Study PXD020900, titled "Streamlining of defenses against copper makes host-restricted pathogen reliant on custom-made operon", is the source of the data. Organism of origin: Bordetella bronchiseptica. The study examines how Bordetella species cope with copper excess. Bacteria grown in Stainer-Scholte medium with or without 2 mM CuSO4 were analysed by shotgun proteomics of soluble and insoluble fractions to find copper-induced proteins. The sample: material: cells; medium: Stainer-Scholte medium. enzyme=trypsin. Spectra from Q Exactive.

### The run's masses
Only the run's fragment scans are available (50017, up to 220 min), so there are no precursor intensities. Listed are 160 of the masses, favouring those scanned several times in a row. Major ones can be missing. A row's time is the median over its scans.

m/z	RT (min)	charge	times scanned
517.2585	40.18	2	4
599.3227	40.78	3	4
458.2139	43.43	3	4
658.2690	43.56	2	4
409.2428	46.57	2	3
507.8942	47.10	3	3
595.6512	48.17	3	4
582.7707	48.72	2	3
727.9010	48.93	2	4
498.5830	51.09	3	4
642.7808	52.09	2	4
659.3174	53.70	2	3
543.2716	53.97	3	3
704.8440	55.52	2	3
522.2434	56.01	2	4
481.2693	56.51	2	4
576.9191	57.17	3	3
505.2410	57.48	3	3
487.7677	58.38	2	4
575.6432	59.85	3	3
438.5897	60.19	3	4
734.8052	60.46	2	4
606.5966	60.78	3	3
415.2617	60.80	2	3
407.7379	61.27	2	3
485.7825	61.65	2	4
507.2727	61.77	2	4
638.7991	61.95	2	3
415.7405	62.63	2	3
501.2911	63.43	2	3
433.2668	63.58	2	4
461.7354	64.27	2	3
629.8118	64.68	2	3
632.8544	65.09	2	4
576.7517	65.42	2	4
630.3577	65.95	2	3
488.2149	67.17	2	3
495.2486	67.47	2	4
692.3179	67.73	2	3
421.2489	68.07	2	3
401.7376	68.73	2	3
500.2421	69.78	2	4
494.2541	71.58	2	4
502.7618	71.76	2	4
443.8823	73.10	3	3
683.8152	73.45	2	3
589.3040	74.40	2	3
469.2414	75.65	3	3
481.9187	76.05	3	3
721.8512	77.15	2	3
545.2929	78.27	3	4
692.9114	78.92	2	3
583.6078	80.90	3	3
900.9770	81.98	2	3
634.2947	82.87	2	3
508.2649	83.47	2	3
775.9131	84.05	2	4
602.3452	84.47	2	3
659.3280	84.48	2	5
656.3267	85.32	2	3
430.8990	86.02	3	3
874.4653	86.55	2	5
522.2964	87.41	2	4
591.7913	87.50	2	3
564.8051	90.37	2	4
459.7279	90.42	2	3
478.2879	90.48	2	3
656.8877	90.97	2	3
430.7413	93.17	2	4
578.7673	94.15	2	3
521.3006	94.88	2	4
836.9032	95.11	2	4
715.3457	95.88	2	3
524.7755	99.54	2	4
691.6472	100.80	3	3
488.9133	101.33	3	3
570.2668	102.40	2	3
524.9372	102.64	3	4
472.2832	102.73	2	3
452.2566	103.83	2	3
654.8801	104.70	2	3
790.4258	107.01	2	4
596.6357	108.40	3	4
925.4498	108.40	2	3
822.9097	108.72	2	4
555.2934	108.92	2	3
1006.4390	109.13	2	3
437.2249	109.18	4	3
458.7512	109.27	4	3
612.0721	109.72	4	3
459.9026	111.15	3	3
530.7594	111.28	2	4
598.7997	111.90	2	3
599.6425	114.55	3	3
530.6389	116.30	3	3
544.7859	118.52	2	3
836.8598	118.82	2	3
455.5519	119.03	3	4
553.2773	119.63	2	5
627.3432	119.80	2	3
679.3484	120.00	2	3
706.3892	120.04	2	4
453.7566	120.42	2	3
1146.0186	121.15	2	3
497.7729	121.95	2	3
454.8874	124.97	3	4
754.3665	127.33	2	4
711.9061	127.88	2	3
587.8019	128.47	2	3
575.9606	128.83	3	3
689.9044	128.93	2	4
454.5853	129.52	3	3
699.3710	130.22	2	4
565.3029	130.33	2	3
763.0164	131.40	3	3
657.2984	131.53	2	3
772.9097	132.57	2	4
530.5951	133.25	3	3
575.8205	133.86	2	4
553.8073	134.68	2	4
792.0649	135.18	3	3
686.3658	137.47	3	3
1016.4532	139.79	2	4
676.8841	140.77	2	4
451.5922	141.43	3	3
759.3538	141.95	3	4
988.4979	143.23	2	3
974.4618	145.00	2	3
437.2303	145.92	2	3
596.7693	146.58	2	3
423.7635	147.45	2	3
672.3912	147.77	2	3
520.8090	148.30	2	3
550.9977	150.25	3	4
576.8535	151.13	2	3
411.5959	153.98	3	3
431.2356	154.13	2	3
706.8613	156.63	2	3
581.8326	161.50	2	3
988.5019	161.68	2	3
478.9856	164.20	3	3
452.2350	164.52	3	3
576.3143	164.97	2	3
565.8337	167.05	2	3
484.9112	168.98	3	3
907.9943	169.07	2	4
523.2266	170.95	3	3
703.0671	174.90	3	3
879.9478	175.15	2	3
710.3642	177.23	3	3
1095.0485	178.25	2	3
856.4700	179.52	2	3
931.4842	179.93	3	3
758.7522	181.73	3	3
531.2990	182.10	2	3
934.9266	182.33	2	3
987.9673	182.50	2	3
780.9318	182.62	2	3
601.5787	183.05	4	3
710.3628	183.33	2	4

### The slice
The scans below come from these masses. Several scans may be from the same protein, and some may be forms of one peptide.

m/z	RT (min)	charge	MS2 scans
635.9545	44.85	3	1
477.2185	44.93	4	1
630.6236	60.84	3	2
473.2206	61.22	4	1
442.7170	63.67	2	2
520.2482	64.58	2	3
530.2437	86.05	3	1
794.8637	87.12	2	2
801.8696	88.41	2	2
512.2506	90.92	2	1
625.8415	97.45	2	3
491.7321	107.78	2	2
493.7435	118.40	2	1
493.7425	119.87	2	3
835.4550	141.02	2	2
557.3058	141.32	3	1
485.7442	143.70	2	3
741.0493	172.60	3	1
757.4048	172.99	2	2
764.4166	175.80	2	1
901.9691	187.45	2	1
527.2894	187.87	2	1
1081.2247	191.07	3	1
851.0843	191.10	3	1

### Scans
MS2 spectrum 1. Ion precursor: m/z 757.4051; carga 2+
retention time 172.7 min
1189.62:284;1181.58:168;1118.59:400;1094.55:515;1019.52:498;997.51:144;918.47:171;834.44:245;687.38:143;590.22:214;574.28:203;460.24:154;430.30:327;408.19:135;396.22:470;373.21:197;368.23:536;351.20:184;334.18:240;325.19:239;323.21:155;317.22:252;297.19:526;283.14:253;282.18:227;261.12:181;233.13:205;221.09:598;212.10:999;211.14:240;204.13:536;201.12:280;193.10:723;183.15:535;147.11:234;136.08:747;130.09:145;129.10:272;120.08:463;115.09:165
Call: GGPLAVTDC(+57.02)NVLLGK
Confidence: 99%
Protein: Hydantoinase B/oxoprolinase (L490_2794, A0ABR4RJK1)
Annotation: {"147.11": "y1", "204.13": "y2", "317.22": "y3", "430.30": "y4", "918.47": "y8", "1019.52": "y9", "1118.59": "y10", "1189.62": "y11", "212.10": "b3", "325.19": "b4", "396.22": "b5", "129.10": "y1-H2O", "130.09": "y1-NH3", "297.19": "a4", "368.23": "a5", "282.18": "int. PLA"}
Apparently also in the isolation window: GYLSPYFINSPEK [z=2] - b2 221.09, b3 334.18, y3 373.21, y4 460.24, y5 574.28, y7 834.44, y8 997.51, y9 1094.55, y10 1181.58

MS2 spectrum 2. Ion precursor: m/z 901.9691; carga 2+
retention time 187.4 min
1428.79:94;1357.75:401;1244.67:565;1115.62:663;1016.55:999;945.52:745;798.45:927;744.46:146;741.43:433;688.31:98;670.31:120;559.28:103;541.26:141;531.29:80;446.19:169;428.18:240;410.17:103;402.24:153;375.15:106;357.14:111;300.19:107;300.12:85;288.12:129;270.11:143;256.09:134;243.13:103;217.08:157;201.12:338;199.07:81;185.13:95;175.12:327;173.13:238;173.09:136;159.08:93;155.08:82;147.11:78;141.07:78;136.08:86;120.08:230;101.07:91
Call: GTDTALEVAFGPLEQVR
Confidence: 99%
Protein: Hydantoinase B/oxoprolinase (L490_2794, A0ABR4RJK1)
Annotation: {"175.12": "y1", "402.24": "y3", "531.29": "y4", "741.43": "y6", "798.45": "y7", "945.52": "y8", "1016.55": "y9", "1115.62": "y10", "1244.67": "y11", "1357.75": "y12", "1428.79": "y13", "159.08": "b2", "375.15": "b4", "446.19": "b5", "559.28": "b6", "688.31": "b7", "141.07": "b2-H2O", "256.09": "b3-H2O", "357.14": "b4-H2O", "428.18": "b5-H2O", "541.26": "b6-H2O", "670.31": "b7-H2O", "155.08": "int. GP", "173.09": "int. TA", "185.13": "int. AL", "199.07": "int. TD-H2O", "217.08": "int. TD", "243.13": "int. LE", "270.11": "int. DTA-H2O", "288.12": "int. DTA", "101.07": "imm Q", "120.08": "imm F"}

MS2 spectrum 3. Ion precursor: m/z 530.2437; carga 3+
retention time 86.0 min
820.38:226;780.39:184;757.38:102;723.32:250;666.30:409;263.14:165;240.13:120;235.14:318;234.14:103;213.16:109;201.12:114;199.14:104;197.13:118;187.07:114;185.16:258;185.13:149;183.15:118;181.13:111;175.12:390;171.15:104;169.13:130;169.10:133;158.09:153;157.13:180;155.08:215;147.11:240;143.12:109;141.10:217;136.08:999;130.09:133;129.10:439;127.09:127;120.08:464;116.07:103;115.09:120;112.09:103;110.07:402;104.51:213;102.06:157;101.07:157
Call: VGPDSAGANPGPAC(+57.02)YR
Confidence: 90%
Protein: Hydantoinase B/oxoprolinase (L490_2794, A0ABR4RJK1)
Annotation: {"175.12": "y1", "666.30": "y5", "723.32": "y6", "820.38": "y7", "158.09": "y1-NH3", "129.10": "a2", "112.09": "imm R-NH3", "136.08": "imm Y"}

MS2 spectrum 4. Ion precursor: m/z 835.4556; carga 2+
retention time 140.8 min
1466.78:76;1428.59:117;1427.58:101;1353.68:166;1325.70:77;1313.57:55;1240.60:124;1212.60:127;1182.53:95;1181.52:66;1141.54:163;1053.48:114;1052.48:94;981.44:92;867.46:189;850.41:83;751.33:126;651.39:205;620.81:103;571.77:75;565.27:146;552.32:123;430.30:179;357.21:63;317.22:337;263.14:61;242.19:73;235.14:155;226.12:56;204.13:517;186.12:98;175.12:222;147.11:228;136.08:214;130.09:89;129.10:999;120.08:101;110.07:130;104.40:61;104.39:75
Compared with scan 1, this peptide measures about 156.10 Da heavier. Shared peaks include that scan's y1, y2, y3 and y4. Moved by the same mass: that scan's b5 to 552.32 (b6 here).
Call: RGGPLAVTDC(+57.02)NVLLGK
Confidence: 99%
Protein: Hydantoinase B/oxoprolinase (L490_2794, A0ABR4RJK1)
Annotation: {"147.11": "y1", "204.13": "y2", "317.22": "y3", "430.30": "y4", "552.32": "b6", "651.39": "b7", "867.46": "b9", "1141.54": "b11", "1240.60": "b12", "620.81": "b12^2", "1353.68": "b13", "1466.78": "b14", "129.10": "y1-H2O", "130.09": "y1-NH3", "186.12": "y2-H2O", "1325.70": "a13"}
Apparently also in the isolation window: LKDMEAMVADGGFER [z=2] - y1 175.12, b2 242.19, b3 357.21, y5 565.27, y7 751.33, y9 981.44, y10 1052.48, y11 1181.52, y13 1427.58

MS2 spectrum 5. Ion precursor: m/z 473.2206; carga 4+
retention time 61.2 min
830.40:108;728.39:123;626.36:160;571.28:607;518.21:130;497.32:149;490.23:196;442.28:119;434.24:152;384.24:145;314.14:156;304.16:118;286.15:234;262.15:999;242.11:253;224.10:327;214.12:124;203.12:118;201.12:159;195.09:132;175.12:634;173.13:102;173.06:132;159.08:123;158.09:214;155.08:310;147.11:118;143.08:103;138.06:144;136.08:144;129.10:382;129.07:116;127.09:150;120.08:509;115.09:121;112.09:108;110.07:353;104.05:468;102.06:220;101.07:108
Call: GHHADIGGTTPGSMPPDSR
Confidence: 90%
Protein: Hydantoinase B/oxoprolinase (L490_2794, A0ABR4RJK1)
Annotation: {"175.12": "y1", "262.15": "y2", "571.28": "y5", "286.15": "y5^2", "195.09": "b2", "518.21": "b5", "158.09": "y1-NH3", "314.14": "b3-H2O", "127.09": "int. PG-CO", "155.08": "int. PG", "159.08": "int. GT", "224.10": "int. PGS-H2O", "242.11": "int. PGS", "104.05": "imm M", "110.07": "imm H", "112.09": "imm R-NH3"}

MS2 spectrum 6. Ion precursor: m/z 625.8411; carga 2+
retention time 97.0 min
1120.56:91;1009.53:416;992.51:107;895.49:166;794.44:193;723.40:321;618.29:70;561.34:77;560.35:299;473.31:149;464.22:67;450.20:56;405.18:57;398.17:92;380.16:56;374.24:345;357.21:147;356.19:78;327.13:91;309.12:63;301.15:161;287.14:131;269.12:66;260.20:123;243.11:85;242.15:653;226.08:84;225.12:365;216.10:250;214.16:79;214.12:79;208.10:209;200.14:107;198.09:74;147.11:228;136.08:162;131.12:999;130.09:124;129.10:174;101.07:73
Call: LQNTAYSVNIK
Confidence: 99%
Protein: Hydantoinase B/oxoprolinase (L490_2794, A0ABR4RJK1)
Annotation: {"147.11": "y1", "260.20": "y2", "374.24": "y3", "473.31": "y4", "560.35": "y5", "723.40": "y6", "794.44": "y7", "895.49": "y8", "1009.53": "y9", "242.15": "b2", "356.19": "b3", "129.10": "y1-H2O", "130.09": "y1-NH3", "357.21": "y3-NH3", "992.51": "y9-NH3", "1120.56": "y10-NH3", "225.12": "b2-NH3", "214.16": "a2", "198.09": "int. NT-H2O", "214.12": "int. VN", "216.10": "int. NT", "243.11": "int. QN", "269.12": "int. NTA-H2O", "287.14": "int. NTA", "301.15": "int. SVN", "450.20": "int. NTAY", "464.22": "int. YSVN", "101.07": "imm Q", "136.08": "imm Y"}

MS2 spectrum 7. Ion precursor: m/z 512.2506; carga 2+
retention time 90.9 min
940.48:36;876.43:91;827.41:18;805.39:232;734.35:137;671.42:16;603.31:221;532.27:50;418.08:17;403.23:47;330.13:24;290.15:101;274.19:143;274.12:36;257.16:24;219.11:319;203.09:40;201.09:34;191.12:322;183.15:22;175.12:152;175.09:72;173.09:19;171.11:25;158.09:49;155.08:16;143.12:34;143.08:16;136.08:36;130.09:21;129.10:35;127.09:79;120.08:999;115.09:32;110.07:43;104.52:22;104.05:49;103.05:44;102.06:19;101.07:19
Call: FAAMAEEVR
Confidence: 99%
Protein: Hydantoinase B/oxoprolinase (L490_2794, A0ABR4RJK1)
Annotation: {"175.12": "y1", "274.19": "y2", "403.23": "y3", "532.27": "y4", "603.31": "y5", "734.35": "y6", "805.39": "y7", "876.43": "y8", "219.11": "b2", "290.15": "b3", "158.09": "y1-NH3", "257.16": "y2-NH3", "191.12": "a2", "115.09": "int. AA-CO", "143.08": "int. AA", "173.09": "int. AE-CO", "175.09": "int. AM-CO", "201.09": "int. AE", "203.09": "int. AM", "274.12": "int. AAM", "330.13": "int. AEE", "102.06": "imm E", "104.05": "imm M", "120.08": "imm F"}

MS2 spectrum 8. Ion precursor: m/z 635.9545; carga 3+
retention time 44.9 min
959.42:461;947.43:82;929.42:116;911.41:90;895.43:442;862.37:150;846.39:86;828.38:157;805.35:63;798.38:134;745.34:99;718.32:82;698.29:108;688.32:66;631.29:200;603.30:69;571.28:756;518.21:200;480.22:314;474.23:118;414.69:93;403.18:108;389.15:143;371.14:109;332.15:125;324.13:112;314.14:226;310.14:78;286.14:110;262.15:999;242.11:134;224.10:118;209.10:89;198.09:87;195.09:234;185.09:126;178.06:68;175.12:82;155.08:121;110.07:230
Compared with scan 5, this peptide measures about 15.99 Da heavier. Shared peaks include that scan's b2, b5, y1, y2, y5 and y5^2.
Call: GHHADIGGTTPGSM(+15.99)PPDSR
Confidence: 99%
Protein: Hydantoinase B/oxoprolinase (L490_2794, A0ABR4RJK1)
Annotation: {"175.12": "y1", "262.15": "y2", "474.23": "y4", "571.28": "y5", "286.14": "y5^2", "718.32": "y6", "805.35": "y7", "862.37": "y8", "959.42": "y9", "480.22": "y9^2", "195.09": "b2", "332.15": "b3", "403.18": "b4", "518.21": "b5", "631.29": "b6", "688.32": "b7", "745.34": "b8", "846.39": "b9", "947.43": "b10", "798.38": "y8-CH4SO", "895.43": "y9-CH4SO", "314.14": "b3-H2O", "828.38": "b9-H2O", "414.69": "b9-H2O^2", "929.42": "b10-H2O", "603.30": "a6", "155.08": "int. PG", "209.10": "int. HA", "224.10": "int. PGS-H2O", "242.11": "int. PGS", "310.14": "int. PPD", "324.13": "int. HAD", "389.15": "int. PGSM(+15.99)", "110.07": "imm H"}

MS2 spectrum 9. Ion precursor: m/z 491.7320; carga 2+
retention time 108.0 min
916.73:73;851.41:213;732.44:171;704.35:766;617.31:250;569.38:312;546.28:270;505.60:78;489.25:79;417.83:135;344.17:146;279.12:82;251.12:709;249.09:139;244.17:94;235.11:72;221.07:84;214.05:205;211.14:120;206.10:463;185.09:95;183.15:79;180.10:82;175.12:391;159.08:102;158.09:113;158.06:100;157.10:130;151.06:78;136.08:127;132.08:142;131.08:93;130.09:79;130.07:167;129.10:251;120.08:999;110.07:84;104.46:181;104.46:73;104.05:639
Call: MFSAGQWR
Confidence: 99%
Protein: Hydantoinase B/oxoprolinase (L490_2794, A0ABR4RJK1)
Annotation: {"175.12": "y1", "489.25": "y3", "546.28": "y4", "617.31": "y5", "704.35": "y6", "851.41": "y7", "279.12": "b2", "158.09": "y1-NH3", "344.17": "y2-NH3", "251.12": "a2", "131.08": "int. SA-CO", "159.08": "int. SA", "235.11": "int. FS", "104.05": "imm M", "120.08": "imm F"}

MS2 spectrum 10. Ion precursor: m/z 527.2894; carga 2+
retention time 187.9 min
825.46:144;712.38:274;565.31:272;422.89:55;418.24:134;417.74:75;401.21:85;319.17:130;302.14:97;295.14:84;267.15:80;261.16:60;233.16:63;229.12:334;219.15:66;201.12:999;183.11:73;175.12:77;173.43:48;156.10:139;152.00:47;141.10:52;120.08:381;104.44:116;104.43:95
Call: DILFFVGSR
Confidence: 99%
Protein: Hydantoinase B/oxoprolinase (L490_2794, A0ABR4RJK1)
Annotation: {"175.12": "y1", "319.17": "y3", "418.24": "y4", "565.31": "y5", "712.38": "y6", "825.46": "y7", "229.12": "b2", "302.14": "y3-NH3", "401.21": "y4-NH3", "201.12": "a2", "261.16": "int. LF", "267.15": "int. FF-CO", "295.14": "int. FF", "120.08": "imm F"}

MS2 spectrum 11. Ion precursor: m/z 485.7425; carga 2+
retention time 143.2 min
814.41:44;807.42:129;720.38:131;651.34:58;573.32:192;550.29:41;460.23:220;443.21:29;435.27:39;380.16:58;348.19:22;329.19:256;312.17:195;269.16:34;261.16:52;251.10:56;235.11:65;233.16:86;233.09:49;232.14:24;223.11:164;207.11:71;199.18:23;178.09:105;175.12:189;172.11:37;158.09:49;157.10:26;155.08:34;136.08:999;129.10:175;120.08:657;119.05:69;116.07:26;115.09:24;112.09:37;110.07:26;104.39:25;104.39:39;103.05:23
Call: YSFLMPGR
Confidence: 99%
Protein: Hydantoinase B/oxoprolinase (L490_2794, A0ABR4RJK1)
Annotation: {"175.12": "y1", "232.14": "y2", "329.19": "y3", "460.23": "y4", "573.32": "y5", "720.38": "y6", "807.42": "y7", "251.10": "b2", "158.09": "y1-NH3", "312.17": "y3-NH3", "443.21": "y4-NH3", "233.09": "b2-H2O", "380.16": "b3-H2O", "223.11": "a2", "155.08": "int. PG", "207.11": "int. SF-CO", "233.16": "int. FL-CO", "235.11": "int. SF", "261.16": "int. FL", "348.19": "int. SFL", "112.09": "imm R-NH3", "120.08": "imm F", "136.08": "imm Y"}
Apparently also in the isolation window: GVYTDFLR [z=2] - b2 157.10, y3 435.27, y4 550.29, y5 651.34, y6 814.41

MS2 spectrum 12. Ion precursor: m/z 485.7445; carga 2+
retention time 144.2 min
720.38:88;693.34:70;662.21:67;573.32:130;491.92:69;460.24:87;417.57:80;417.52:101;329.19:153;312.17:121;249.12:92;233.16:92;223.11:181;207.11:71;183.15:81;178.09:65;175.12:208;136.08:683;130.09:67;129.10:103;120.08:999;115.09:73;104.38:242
The same precursor as scan 11. The peaks in common include that scan's y1, y3, y4, y5 and y6.
Call: YSFLMPGR
Confidence: 99%
Protein: Hydantoinase B/oxoprolinase (L490_2794, A0ABR4RJK1)
Annotation: {"175.12": "y1", "329.19": "y3", "460.24": "y4", "573.32": "y5", "720.38": "y6", "312.17": "y3-NH3", "223.11": "a2", "120.08": "imm F", "136.08": "imm Y"}

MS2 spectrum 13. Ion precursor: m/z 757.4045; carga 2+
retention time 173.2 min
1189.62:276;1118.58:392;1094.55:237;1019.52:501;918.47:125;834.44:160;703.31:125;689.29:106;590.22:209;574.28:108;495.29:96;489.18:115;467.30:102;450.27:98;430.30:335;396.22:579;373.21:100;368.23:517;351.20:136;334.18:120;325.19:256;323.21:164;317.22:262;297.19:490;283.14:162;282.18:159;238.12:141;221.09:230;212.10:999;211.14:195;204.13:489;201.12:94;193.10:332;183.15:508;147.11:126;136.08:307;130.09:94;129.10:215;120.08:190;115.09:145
The same precursor as scan 1. Shared peaks include that scan's y1, y2, y3, y4, y8, y9, y10 and y11.
Call: GGPLAVTDC(+57.02)NVLLGK
Confidence: 99%
Protein: Hydantoinase B/oxoprolinase (L490_2794, A0ABR4RJK1)
Annotation: {"147.11": "y1", "204.13": "y2", "317.22": "y3", "430.30": "y4", "918.47": "y8", "1019.52": "y9", "1118.58": "y10", "1189.62": "y11", "212.10": "b3", "325.19": "b4", "396.22": "b5", "495.29": "b6", "129.10": "y1-H2O", "130.09": "y1-NH3", "297.19": "a4", "368.23": "a5", "467.30": "a6", "183.15": "int. PL-CO", "201.12": "int. VT", "211.14": "int. PL", "282.18": "int. PLA", "489.18": "int. DC(+57.02)NV"}
Apparently also in the isolation window: GYLSPYFINSPEK [z=2] - b2 221.09, b3 334.18, y3 373.21, y5 574.28, y7 834.44, y9 1094.55

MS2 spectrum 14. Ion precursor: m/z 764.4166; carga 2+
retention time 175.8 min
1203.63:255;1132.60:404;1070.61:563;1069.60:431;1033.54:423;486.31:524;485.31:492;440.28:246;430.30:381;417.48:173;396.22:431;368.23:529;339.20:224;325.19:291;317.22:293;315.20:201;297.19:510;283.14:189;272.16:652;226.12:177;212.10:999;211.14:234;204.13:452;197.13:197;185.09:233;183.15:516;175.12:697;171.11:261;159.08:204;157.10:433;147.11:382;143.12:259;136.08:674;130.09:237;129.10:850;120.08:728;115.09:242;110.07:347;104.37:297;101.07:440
Call: unidentified

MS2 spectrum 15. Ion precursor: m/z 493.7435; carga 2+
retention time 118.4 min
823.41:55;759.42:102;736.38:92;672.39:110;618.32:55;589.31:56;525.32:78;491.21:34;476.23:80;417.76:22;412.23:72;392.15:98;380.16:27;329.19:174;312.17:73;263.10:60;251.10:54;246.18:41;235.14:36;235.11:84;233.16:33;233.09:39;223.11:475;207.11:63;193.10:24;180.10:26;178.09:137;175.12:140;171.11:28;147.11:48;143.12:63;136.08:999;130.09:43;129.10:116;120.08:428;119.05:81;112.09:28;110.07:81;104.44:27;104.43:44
Relative to scan 12, the neutral mass is about 16.00 Da heavier. Recurring here: scan 12's y1 and y3. Moved by the same mass: scan 12's y4 to 476.23, y5 to 589.31, y6 to 736.38.
Call: YSFLM(+15.99)PGR
Confidence: 99%
Protein: Hydantoinase B/oxoprolinase (L490_2794, A0ABR4RJK1)
Annotation: {"175.12": "y1", "329.19": "y3", "476.23": "y4", "589.31": "y5", "736.38": "y6", "823.41": "y7", "251.10": "b2", "312.17": "y3-NH3", "412.23": "y4-CH4SO", "525.32": "y5-CH4SO", "672.39": "y6-CH4SO", "759.42": "y7-CH4SO", "233.09": "b2-H2O", "380.16": "b3-H2O", "223.11": "a2", "207.11": "int. SF-CO", "235.11": "int. SF", "112.09": "imm R-NH3", "120.08": "imm F", "136.08": "imm Y"}

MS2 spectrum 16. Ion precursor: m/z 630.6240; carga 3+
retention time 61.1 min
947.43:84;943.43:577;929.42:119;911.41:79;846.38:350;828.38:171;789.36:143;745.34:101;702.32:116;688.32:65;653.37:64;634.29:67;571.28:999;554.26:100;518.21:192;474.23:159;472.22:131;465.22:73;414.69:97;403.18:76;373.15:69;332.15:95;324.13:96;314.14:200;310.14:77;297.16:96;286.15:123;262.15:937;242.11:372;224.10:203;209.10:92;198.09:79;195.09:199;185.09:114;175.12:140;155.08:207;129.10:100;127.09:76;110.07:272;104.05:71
The same neutral mass as scan 5, in a different charge state and at about the same time. The peaks in common include that scan's b2, b5, y1, y2, y5 and y5^2.
Call: GHHADIGGTTPGSMPPDSR
Confidence: 99%
Protein: Hydantoinase B/oxoprolinase (L490_2794, A0ABR4RJK1)
Annotation: {"175.12": "y1", "262.15": "y2", "474.23": "y4", "571.28": "y5", "286.15": "y5^2", "702.32": "y6", "789.36": "y7", "943.43": "y9", "472.22": "y9^2", "195.09": "b2", "332.15": "b3", "403.18": "b4", "518.21": "b5", "688.32": "b7", "745.34": "b8", "846.38": "b9", "947.43": "b10", "554.26": "y5-NH3", "314.14": "b3-H2O", "828.38": "b9-H2O", "414.69": "b9-H2O^2", "929.42": "b10-H2O", "465.22": "b10-H2O^2", "127.09": "int. PG-CO", "155.08": "int. PG", "209.10": "int. HA", "224.10": "int. PGS-H2O", "242.11": "int. PGS", "310.14": "int. PPD", "324.13": "int. HAD", "373.15": "int. PGSM", "104.05": "imm M", "110.07": "imm H"}

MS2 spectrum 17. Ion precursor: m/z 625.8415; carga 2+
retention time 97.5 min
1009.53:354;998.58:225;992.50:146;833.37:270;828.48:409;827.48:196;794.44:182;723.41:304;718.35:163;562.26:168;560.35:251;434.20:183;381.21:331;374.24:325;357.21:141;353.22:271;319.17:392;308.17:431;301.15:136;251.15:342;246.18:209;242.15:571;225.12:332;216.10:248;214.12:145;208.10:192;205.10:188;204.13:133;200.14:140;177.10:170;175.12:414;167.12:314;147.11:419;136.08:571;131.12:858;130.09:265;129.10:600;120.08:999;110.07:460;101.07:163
Same precursor as scan 6. The peaks in common include scan 6's b2, y1, y3, y5, y6, y7 and y9.
Call: LQNTAYSVNIK
Confidence: 99%
Protein: Hydantoinase B/oxoprolinase (L490_2794, A0ABR4RJK1)
Annotation: {"147.11": "y1", "374.24": "y3", "560.35": "y5", "723.41": "y6", "794.44": "y7", "1009.53": "y9", "242.15": "b2", "129.10": "y1-H2O", "130.09": "y1-NH3", "357.21": "y3-NH3", "992.50": "y9-NH3", "225.12": "b2-NH3", "301.15": "int. SVN", "101.07": "imm Q", "136.08": "imm Y"}

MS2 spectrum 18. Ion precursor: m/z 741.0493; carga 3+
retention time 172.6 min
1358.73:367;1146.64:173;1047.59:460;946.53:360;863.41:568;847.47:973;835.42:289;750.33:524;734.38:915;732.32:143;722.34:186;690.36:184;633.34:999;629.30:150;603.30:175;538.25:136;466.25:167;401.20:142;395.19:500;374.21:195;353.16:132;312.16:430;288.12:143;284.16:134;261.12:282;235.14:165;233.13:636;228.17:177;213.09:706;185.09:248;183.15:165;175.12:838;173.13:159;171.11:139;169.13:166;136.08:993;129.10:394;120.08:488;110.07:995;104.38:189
Call: PYHGGTHLPDVTVITPVFDR
Confidence: 99%
Protein: Hydantoinase B/oxoprolinase (L490_2794, A0ABR4RJK1)
Annotation: {"175.12": "y1", "633.34": "y5", "734.38": "y6", "847.47": "y7", "946.53": "y8", "1047.59": "y9", "1146.64": "y10", "1358.73": "y12", "261.12": "b2", "750.33": "b7", "863.41": "b8", "538.25": "b10^2", "732.32": "b7-H2O", "629.30": "b12-H2O^2", "233.13": "a2", "722.34": "a7", "835.42": "a8", "185.09": "int. PD-CO", "213.09": "int. PD", "312.16": "int. PDV", "353.16": "int. HGGT", "110.07": "imm H", "120.08": "imm F", "136.08": "imm Y"}

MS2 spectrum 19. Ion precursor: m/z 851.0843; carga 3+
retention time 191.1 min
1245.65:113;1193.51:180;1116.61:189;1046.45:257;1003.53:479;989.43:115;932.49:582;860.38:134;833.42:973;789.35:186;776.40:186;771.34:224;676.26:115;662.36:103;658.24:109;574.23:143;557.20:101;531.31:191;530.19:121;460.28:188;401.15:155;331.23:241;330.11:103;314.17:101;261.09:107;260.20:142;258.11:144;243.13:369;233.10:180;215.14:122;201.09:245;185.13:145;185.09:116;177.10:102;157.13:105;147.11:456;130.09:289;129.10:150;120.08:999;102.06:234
Call: EMSAEQLAEGFLEIAVGNMAEAIK
Confidence: 99%
Protein: Hydantoinase B/oxoprolinase (L490_2794, A0ABR4RJK1)
Annotation: {"147.11": "y1", "260.20": "y2", "331.23": "y3", "460.28": "y4", "531.31": "y5", "662.36": "y6", "776.40": "y7", "833.42": "y8", "932.49": "y9", "1003.53": "y10", "1116.61": "y11", "1245.65": "y12", "261.09": "b2", "676.26": "b6", "789.35": "b7", "860.38": "b8", "989.43": "b9", "1046.45": "b10", "1193.51": "b11", "129.10": "y1-H2O", "130.09": "y1-NH3", "330.11": "b3-H2O", "401.15": "b4-H2O", "530.19": "b5-H2O", "771.34": "b7-H2O", "102.06": "a1", "233.10": "a2", "157.13": "int. LA-CO", "185.13": "int. LA", "201.09": "int. AE", "215.14": "int. LE-CO", "243.13": "int. LE", "258.11": "int. EQ", "314.17": "int. LAE", "120.08": "imm F"}

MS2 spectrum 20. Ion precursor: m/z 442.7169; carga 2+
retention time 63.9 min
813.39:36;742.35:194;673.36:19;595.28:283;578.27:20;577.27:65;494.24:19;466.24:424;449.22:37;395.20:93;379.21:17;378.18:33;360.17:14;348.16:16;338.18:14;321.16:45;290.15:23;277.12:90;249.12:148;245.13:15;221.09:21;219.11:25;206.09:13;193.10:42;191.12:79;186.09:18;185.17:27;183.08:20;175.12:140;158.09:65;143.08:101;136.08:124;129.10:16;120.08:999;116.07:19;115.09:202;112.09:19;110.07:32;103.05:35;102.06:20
Call: AAFEAGYR
Confidence: 99%
Protein: Hydantoinase B/oxoprolinase (L490_2794, A0ABR4RJK1)
Annotation: {"175.12": "y1", "338.18": "y2", "395.20": "y3", "466.24": "y4", "595.28": "y5", "742.35": "y6", "813.39": "y7", "143.08": "b2", "290.15": "b3", "158.09": "y1-NH3", "321.16": "y2-NH3", "378.18": "y3-NH3", "449.22": "y4-NH3", "577.27": "y5-H2O", "115.09": "a2", "191.12": "int. AF-CO", "193.10": "int. GY-CO", "219.11": "int. AF", "221.09": "int. GY", "249.12": "int. FE-CO", "277.12": "int. FE", "348.16": "int. AFE", "102.06": "imm E", "112.09": "imm R-NH3", "120.08": "imm F", "136.08": "imm Y"}

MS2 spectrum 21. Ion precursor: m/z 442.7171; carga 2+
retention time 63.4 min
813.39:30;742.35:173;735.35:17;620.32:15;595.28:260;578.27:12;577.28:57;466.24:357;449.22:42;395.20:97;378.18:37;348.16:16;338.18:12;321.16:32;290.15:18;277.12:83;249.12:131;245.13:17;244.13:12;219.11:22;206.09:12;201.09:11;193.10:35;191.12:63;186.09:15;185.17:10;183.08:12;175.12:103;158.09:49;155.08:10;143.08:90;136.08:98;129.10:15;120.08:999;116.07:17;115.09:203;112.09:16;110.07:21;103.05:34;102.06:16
Same precursor as scan 20. Shared peaks include that scan's b3, y1, y2, y3, y4, y5, y6 and y7.
Call: AAFEAGYR
Confidence: 99%
Protein: Hydantoinase B/oxoprolinase (L490_2794, A0ABR4RJK1)
Annotation: {"175.12": "y1", "338.18": "y2", "395.20": "y3", "466.24": "y4", "595.28": "y5", "742.35": "y6", "813.39": "y7", "143.08": "b2", "290.15": "b3", "158.09": "y1-NH3", "321.16": "y2-NH3", "378.18": "y3-NH3", "449.22": "y4-NH3", "577.28": "y5-H2O", "115.09": "a2", "183.08": "int. EA-H2O", "191.12": "int. AF-CO", "201.09": "int. EA", "219.11": "int. AF", "249.12": "int. FE-CO", "277.12": "int. FE", "348.16": "int. AFE", "102.06": "imm E", "112.09": "imm R-NH3", "120.08": "imm F", "136.08": "imm Y"}

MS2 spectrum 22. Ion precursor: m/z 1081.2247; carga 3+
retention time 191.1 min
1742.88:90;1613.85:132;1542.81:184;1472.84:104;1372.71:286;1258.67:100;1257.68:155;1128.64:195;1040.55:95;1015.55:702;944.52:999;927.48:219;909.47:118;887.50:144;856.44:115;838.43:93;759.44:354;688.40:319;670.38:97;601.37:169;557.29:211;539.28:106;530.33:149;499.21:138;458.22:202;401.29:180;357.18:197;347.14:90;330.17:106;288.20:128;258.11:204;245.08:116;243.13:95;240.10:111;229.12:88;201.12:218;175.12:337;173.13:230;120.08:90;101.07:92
Call: TVEQVLDAALM(+15.99)AQLEAGLDELAGQASAELLR
Confidence: 99%
Protein: Hydantoinase B/oxoprolinase (L490_2794, A0ABR4RJK1)
Annotation: {"175.12": "y1", "288.20": "y2", "401.29": "y3", "530.33": "y4", "601.37": "y5", "688.40": "y6", "759.44": "y7", "887.50": "y8", "944.52": "y9", "1015.55": "y10", "1128.64": "y11", "1257.68": "y12", "1372.71": "y13", "1542.81": "y15", "1613.85": "y16", "1742.88": "y17", "201.12": "b2", "330.17": "b3", "458.22": "b4", "557.29": "b5", "670.38": "b6", "856.44": "b8", "927.48": "b9", "539.28": "b5-H2O", "838.43": "b8-H2O", "909.47": "b9-H2O", "173.13": "a2", "229.12": "int. VE", "240.10": "int. EQ-H2O", "243.13": "int. LE", "245.08": "int. DE", "258.11": "int. EQ", "347.14": "int. M(+15.99)AQ", "357.18": "int. VEQ", "101.07": "imm Q"}

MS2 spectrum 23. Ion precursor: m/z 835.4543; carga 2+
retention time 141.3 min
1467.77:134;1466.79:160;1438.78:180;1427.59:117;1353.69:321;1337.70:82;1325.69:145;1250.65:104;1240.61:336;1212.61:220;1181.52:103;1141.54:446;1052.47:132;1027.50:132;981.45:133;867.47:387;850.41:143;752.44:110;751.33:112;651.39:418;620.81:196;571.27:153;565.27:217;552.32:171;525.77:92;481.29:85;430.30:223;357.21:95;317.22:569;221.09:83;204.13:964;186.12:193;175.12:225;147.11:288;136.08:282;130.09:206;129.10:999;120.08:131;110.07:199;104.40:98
Same precursor as scan 4. The peaks in common include that scan's b11, b12, b12^2, b13, y1, y2, y3 and y4.
Call: RGGPLAVTDC(+57.02)NVLLGK
Confidence: 99%
Protein: Hydantoinase B/oxoprolinase (L490_2794, A0ABR4RJK1)
Annotation: {"147.11": "y1", "204.13": "y2", "317.22": "y3", "430.30": "y4", "481.29": "b5", "552.32": "b6", "651.39": "b7", "752.44": "b8", "867.47": "b9", "1027.50": "b10", "1141.54": "b11", "571.27": "b11^2", "1240.61": "b12", "620.81": "b12^2", "1353.69": "b13", "129.10": "y1-H2O", "130.09": "y1-NH3", "186.12": "y2-H2O", "1438.78": "y14-H2O", "1212.61": "a12"}
Apparently also in the isolation window: LKDMEAMVADGGFER [z=2] - y1 175.12, b3 357.21, y5 565.27, y7 751.33, y8 850.41, y9 981.45, y10 1052.47, y11 1181.52, y13 1427.59

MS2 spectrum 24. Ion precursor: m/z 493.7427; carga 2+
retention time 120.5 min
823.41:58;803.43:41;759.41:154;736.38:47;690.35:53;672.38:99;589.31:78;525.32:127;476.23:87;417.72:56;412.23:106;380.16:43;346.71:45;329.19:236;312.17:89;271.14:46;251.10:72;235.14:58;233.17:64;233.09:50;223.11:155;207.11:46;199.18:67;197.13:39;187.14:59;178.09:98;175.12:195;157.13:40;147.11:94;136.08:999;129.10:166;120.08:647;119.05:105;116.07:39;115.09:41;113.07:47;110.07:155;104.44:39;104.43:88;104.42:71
The same precursor as scan 15, but 2 min later. The peaks in common include that scan's b2, y1, y3, y4, y5, y6 and y7.
Call: YSFLM(+15.99)PGR
Confidence: 99%
Protein: Hydantoinase B/oxoprolinase (L490_2794, A0ABR4RJK1)
Annotation: {"175.12": "y1", "329.19": "y3", "476.23": "y4", "589.31": "y5", "736.38": "y6", "823.41": "y7", "251.10": "b2", "312.17": "y3-NH3", "412.23": "y4-CH4SO", "525.32": "y5-CH4SO", "672.38": "y6-CH4SO", "759.41": "y7-CH4SO", "233.09": "b2-H2O", "380.16": "b3-H2O", "223.11": "a2", "120.08": "imm F", "136.08": "imm Y"}

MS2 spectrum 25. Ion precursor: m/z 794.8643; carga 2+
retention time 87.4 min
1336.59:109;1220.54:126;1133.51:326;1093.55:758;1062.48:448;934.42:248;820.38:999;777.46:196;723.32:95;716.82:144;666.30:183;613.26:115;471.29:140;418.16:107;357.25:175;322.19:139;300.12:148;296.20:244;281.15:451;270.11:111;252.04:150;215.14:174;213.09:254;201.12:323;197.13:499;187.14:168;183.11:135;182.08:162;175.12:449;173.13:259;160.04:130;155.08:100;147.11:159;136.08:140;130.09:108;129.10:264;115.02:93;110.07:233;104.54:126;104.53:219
The same neutral mass as scan 3, at another charge. Recurring here: scan 3's y1, y5, y6 and y7.
Call: VGPDSAGANPGPAC(+57.02)YR
Confidence: 99%
Protein: Hydantoinase B/oxoprolinase (L490_2794, A0ABR4RJK1)
Annotation: {"175.12": "y1", "666.30": "y5", "723.32": "y6", "820.38": "y7", "934.42": "y8", "1062.48": "y10", "1133.51": "y11", "1220.54": "y12", "716.82": "y14^2", "129.10": "a2", "270.11": "int. GPD", "300.12": "int. PDS", "136.08": "imm Y"}

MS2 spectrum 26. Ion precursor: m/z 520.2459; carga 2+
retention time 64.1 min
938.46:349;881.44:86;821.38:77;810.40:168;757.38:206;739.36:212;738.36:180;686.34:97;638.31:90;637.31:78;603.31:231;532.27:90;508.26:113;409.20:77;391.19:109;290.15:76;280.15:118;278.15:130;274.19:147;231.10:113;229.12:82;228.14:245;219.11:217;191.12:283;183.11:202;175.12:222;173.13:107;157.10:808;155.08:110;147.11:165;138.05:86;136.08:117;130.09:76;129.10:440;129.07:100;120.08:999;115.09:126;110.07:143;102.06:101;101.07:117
Relative to scan 7, the neutral mass is about 15.99 Da heavier. Shared peaks include scan 7's b2, b3, y1, y2, y4 and y5. Moved by the same mass: scan 7's y7 to 821.38.
Call: FAAM(+15.99)AEEVR
Confidence: 99%
Protein: Hydantoinase B/oxoprolinase (L490_2794, A0ABR4RJK1)
Annotation: {"175.12": "y1", "274.19": "y2", "532.27": "y4", "603.31": "y5", "821.38": "y7", "219.11": "b2", "290.15": "b3", "686.34": "y6-CH4SO", "757.38": "y7-CH4SO", "191.12": "a2", "102.06": "imm E", "120.08": "imm F"}

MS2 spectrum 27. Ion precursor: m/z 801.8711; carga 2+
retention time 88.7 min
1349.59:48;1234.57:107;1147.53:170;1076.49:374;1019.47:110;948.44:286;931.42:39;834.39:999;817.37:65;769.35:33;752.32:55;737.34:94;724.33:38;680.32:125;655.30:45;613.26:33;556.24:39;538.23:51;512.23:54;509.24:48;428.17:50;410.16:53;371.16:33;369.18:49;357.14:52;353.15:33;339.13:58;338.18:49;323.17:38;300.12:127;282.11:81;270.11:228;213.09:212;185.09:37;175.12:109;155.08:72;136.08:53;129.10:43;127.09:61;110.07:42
Relative to scan 25, this peptide measures about 14.01 Da heavier. The peaks in common include scan 25's y1. Shifted by that mass: scan 25's y5 to 680.32, y6 to 737.34, y7 to 834.39, y8 to 948.44, y10 to 1076.49.
Call: VGPDSAGANPGPAC(+71.04)YR
Confidence: 75%
Protein: Hydantoinase B/oxoprolinase (L490_2794, A0ABR4RJK1), if the peptide is right
Annotation: {"175.12": "y1", "338.18": "y2", "512.23": "y3", "680.32": "y5", "737.34": "y6", "834.39": "y7", "948.44": "y8", "1019.47": "y9", "1076.49": "y10", "1147.53": "y11", "1234.57": "y12", "1349.59": "y13", "369.18": "b4", "655.30": "b8", "769.35": "b9", "817.37": "y7-NH3", "931.42": "y8-NH3", "509.24": "b6-H2O", "129.10": "a2", "127.09": "int. GP-CO", "155.08": "int. GP", "185.09": "int. PD-CO", "213.09": "int. PD", "270.11": "int. GPD", "282.11": "int. PDS-H2O", "300.12": "int. PDS", "323.17": "int. PGPA", "357.14": "int. GPDS", "371.16": "int. PDSA", "136.08": "imm Y"}

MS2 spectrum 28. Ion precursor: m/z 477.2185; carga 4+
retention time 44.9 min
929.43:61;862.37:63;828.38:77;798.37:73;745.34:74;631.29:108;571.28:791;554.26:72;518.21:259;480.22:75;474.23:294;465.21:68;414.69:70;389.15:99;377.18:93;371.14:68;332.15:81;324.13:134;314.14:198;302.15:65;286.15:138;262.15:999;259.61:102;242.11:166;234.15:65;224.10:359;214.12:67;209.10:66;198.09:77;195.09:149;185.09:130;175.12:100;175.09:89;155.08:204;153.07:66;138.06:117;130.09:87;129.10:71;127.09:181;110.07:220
The same neutral mass as scan 8, in a different charge state and at about the same time. The peaks in common include that scan's b8, y1, y2, y4, y5, y5^2, y8 and y9^2.
Call: GHHADIGGTTPGSM(+15.99)PPDSR
Confidence: 99%
Protein: Hydantoinase B/oxoprolinase (L490_2794, A0ABR4RJK1)
Annotation: {"175.12": "y1", "262.15": "y2", "377.18": "y3", "474.23": "y4", "571.28": "y5", "286.15": "y5^2", "862.37": "y8", "480.22": "y9^2", "195.09": "b2", "332.15": "b3", "518.21": "b5", "259.61": "b5^2", "631.29": "b6", "745.34": "b8", "554.26": "y5-NH3", "798.37": "y8-CH4SO", "314.14": "b3-H2O", "828.38": "b9-H2O", "414.69": "b9-H2O^2", "929.43": "b10-H2O", "465.21": "b10-H2O^2", "127.09": "int. PG-CO", "155.08": "int. PG", "209.10": "int. HA", "224.10": "int. PGS-H2O", "242.11": "int. PGS", "324.13": "int. HAD", "389.15": "int. PGSM(+15.99)", "110.07": "imm H"}

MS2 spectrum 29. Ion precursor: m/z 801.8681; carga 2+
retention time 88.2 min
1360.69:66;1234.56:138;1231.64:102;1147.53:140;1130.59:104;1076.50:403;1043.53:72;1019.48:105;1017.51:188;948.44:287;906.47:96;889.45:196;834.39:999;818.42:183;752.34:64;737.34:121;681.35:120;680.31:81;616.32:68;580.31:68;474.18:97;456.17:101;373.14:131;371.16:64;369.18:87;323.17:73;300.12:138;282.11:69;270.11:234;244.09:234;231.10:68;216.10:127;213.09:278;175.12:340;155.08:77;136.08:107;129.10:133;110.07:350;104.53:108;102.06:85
Against scan 25, this peptide measures about 14.01 Da heavier. The peaks in common include scan 25's y1. Shifted by that mass: that scan's y5 to 680.31, y6 to 737.34, y7 to 834.39, y8 to 948.44, y10 to 1076.50.
Call: VGPDSAGANPGPAC(+71.04)YR
Confidence: 70%
Protein: Hydantoinase B/oxoprolinase (L490_2794, A0ABR4RJK1), if the peptide is right
Annotation: {"175.12": "y1", "680.31": "y5", "737.34": "y6", "834.39": "y7", "948.44": "y8", "1019.48": "y9", "1076.50": "y10", "1147.53": "y11", "1234.56": "y12", "752.34": "y15^2", "369.18": "b4", "129.10": "a2", "155.08": "int. GP", "213.09": "int. PD", "216.10": "int. SAG", "270.11": "int. GPD", "282.11": "int. PDS-H2O", "300.12": "int. PDS", "323.17": "int. PGPA", "371.16": "int. PDSA", "136.08": "imm Y"}

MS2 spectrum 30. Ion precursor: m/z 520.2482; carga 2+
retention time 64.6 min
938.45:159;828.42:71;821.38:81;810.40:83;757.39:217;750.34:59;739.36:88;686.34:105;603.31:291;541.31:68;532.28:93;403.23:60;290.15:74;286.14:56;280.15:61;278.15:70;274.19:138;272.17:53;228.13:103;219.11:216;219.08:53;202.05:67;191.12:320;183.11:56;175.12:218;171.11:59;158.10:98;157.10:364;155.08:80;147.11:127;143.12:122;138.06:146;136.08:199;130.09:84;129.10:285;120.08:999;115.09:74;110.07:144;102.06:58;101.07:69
Same precursor as scan 26. The peaks in common include scan 26's b2, b3, y1, y2, y4, y5 and y7.
Call: FAAM(+15.99)AEEVR
Confidence: 99%
Protein: Hydantoinase B/oxoprolinase (L490_2794, A0ABR4RJK1)
Annotation: {"175.12": "y1", "274.19": "y2", "403.23": "y3", "532.28": "y4", "603.31": "y5", "750.34": "y6", "821.38": "y7", "219.11": "b2", "290.15": "b3", "686.34": "y6-CH4SO", "757.39": "y7-CH4SO", "828.42": "y8-CH4SO", "191.12": "a2", "219.08": "int. AM(+15.99)", "102.06": "imm E", "120.08": "imm F"}

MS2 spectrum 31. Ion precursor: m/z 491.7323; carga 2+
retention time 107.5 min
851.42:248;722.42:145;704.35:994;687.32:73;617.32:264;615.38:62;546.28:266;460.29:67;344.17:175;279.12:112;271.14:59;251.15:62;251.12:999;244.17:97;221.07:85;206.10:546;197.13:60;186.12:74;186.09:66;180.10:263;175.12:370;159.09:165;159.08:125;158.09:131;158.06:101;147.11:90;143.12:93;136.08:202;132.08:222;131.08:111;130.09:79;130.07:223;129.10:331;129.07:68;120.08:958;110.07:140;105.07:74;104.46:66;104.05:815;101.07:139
Same precursor as scan 9. Recurring here: scan 9's b2, y1, y4, y5, y6 and y7.
Call: MFSAGQWR
Confidence: 99%
Protein: Hydantoinase B/oxoprolinase (L490_2794, A0ABR4RJK1)
Annotation: {"175.12": "y1", "546.28": "y4", "617.32": "y5", "704.35": "y6", "851.42": "y7", "279.12": "b2", "158.09": "y1-NH3", "344.17": "y2-NH3", "687.32": "y6-NH3", "251.12": "a2", "129.07": "int. AG", "131.08": "int. SA-CO", "159.08": "int. SA", "186.09": "int. GQ", "101.07": "imm Q", "104.05": "imm M", "120.08": "imm F", "159.09": "imm W"}

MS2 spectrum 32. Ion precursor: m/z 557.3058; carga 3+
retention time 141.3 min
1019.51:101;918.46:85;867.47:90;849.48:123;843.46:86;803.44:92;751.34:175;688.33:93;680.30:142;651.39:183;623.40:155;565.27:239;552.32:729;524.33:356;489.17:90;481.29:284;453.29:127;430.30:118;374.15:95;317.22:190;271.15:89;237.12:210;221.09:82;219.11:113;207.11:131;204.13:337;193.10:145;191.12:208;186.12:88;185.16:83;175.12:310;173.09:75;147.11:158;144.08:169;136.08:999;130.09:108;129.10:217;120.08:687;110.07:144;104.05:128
The same neutral mass as scan 4, at another charge. The peaks in common include that scan's b6, b7, b9, y1, y2, y3 and y4.
Call: RGGPLAVTDC(+57.02)NVLLGK
Confidence: 99%
Protein: Hydantoinase B/oxoprolinase (L490_2794, A0ABR4RJK1)
Annotation: {"147.11": "y1", "204.13": "y2", "317.22": "y3", "430.30": "y4", "803.44": "y7", "1019.51": "y9", "271.15": "b3", "481.29": "b5", "552.32": "b6", "651.39": "b7", "867.47": "b9", "129.10": "y1-H2O", "130.09": "y1-NH3", "186.12": "y2-H2O", "453.29": "a5", "524.33": "a6", "623.40": "a7", "374.15": "int. C(+57.02)NV", "489.17": "int. DC(+57.02)NV"}

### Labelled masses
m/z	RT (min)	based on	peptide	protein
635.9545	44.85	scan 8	GHHADIGGTTPGSM(+15.99)PPDSR	Hydantoinase B/oxoprolinase (A0ABR4RJK1)
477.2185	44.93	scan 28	GHHADIGGTTPGSM(+15.99)PPDSR	Hydantoinase B/oxoprolinase (A0ABR4RJK1)
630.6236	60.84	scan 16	GHHADIGGTTPGSMPPDSR	Hydantoinase B/oxoprolinase (A0ABR4RJK1)
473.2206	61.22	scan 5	GHHADIGGTTPGSMPPDSR	Hydantoinase B/oxoprolinase (A0ABR4RJK1)
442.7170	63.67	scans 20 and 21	AAFEAGYR	Hydantoinase B/oxoprolinase (A0ABR4RJK1)
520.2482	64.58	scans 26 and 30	FAAM(+15.99)AEEVR	Hydantoinase B/oxoprolinase (A0ABR4RJK1)
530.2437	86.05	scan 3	VGPDSAGANPGPAC(+57.02)YR	Hydantoinase B/oxoprolinase (A0ABR4RJK1)
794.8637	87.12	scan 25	VGPDSAGANPGPAC(+57.02)YR	Hydantoinase B/oxoprolinase (A0ABR4RJK1)
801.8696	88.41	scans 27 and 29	VGPDSAGANPGPAC(+71.04)YR (uncertain)	Hydantoinase B/oxoprolinase (A0ABR4RJK1), if the peptide is right
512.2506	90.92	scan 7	FAAMAEEVR	Hydantoinase B/oxoprolinase (A0ABR4RJK1)
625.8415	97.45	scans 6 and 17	LQNTAYSVNIK	Hydantoinase B/oxoprolinase (A0ABR4RJK1)
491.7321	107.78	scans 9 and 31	MFSAGQWR	Hydantoinase B/oxoprolinase (A0ABR4RJK1)
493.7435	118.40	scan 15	YSFLM(+15.99)PGR	Hydantoinase B/oxoprolinase (A0ABR4RJK1)
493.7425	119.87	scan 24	YSFLM(+15.99)PGR	Hydantoinase B/oxoprolinase (A0ABR4RJK1)
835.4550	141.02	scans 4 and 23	RGGPLAVTDC(+57.02)NVLLGK	Hydantoinase B/oxoprolinase (A0ABR4RJK1)
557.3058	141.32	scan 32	RGGPLAVTDC(+57.02)NVLLGK	Hydantoinase B/oxoprolinase (A0ABR4RJK1)
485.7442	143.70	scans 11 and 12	YSFLMPGR	Hydantoinase B/oxoprolinase (A0ABR4RJK1)
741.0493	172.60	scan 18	PYHGGTHLPDVTVITPVFDR	Hydantoinase B/oxoprolinase (A0ABR4RJK1)
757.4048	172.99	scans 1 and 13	GGPLAVTDC(+57.02)NVLLGK	Hydantoinase B/oxoprolinase (A0ABR4RJK1)
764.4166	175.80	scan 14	unknown	-
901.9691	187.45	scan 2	GTDTALEVAFGPLEQVR	Hydantoinase B/oxoprolinase (A0ABR4RJK1)
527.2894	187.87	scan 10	DILFFVGSR	Hydantoinase B/oxoprolinase (A0ABR4RJK1)
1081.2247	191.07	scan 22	TVEQVLDAALM(+15.99)AQLEAGLDELAGQASAELLR	Hydantoinase B/oxoprolinase (A0ABR4RJK1)
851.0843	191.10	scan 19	EMSAEQLAEGFLEIAVGNMAEAIK	Hydantoinase B/oxoprolinase (A0ABR4RJK1)

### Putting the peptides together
- Scans 1, 2, 3, 4, 5, 6, 7, 8, 9, 10, 11, 12, 13, 15, 16, 17, 18, 19, 20, 21, 22, 23, 24, 25, 26, 28, 30, 31 and 32: 14 peptides of Hydantoinase B/oxoprolinase (L490_2794, A0ABR4RJK1). These scans cover residues 336-367, 394-402, 408-431, 495-525, 545-569, 572-579, 618-625, 711-721, 777-796 and 800-827 of its 1207 residues. Scans 27 and 29 may belong here too.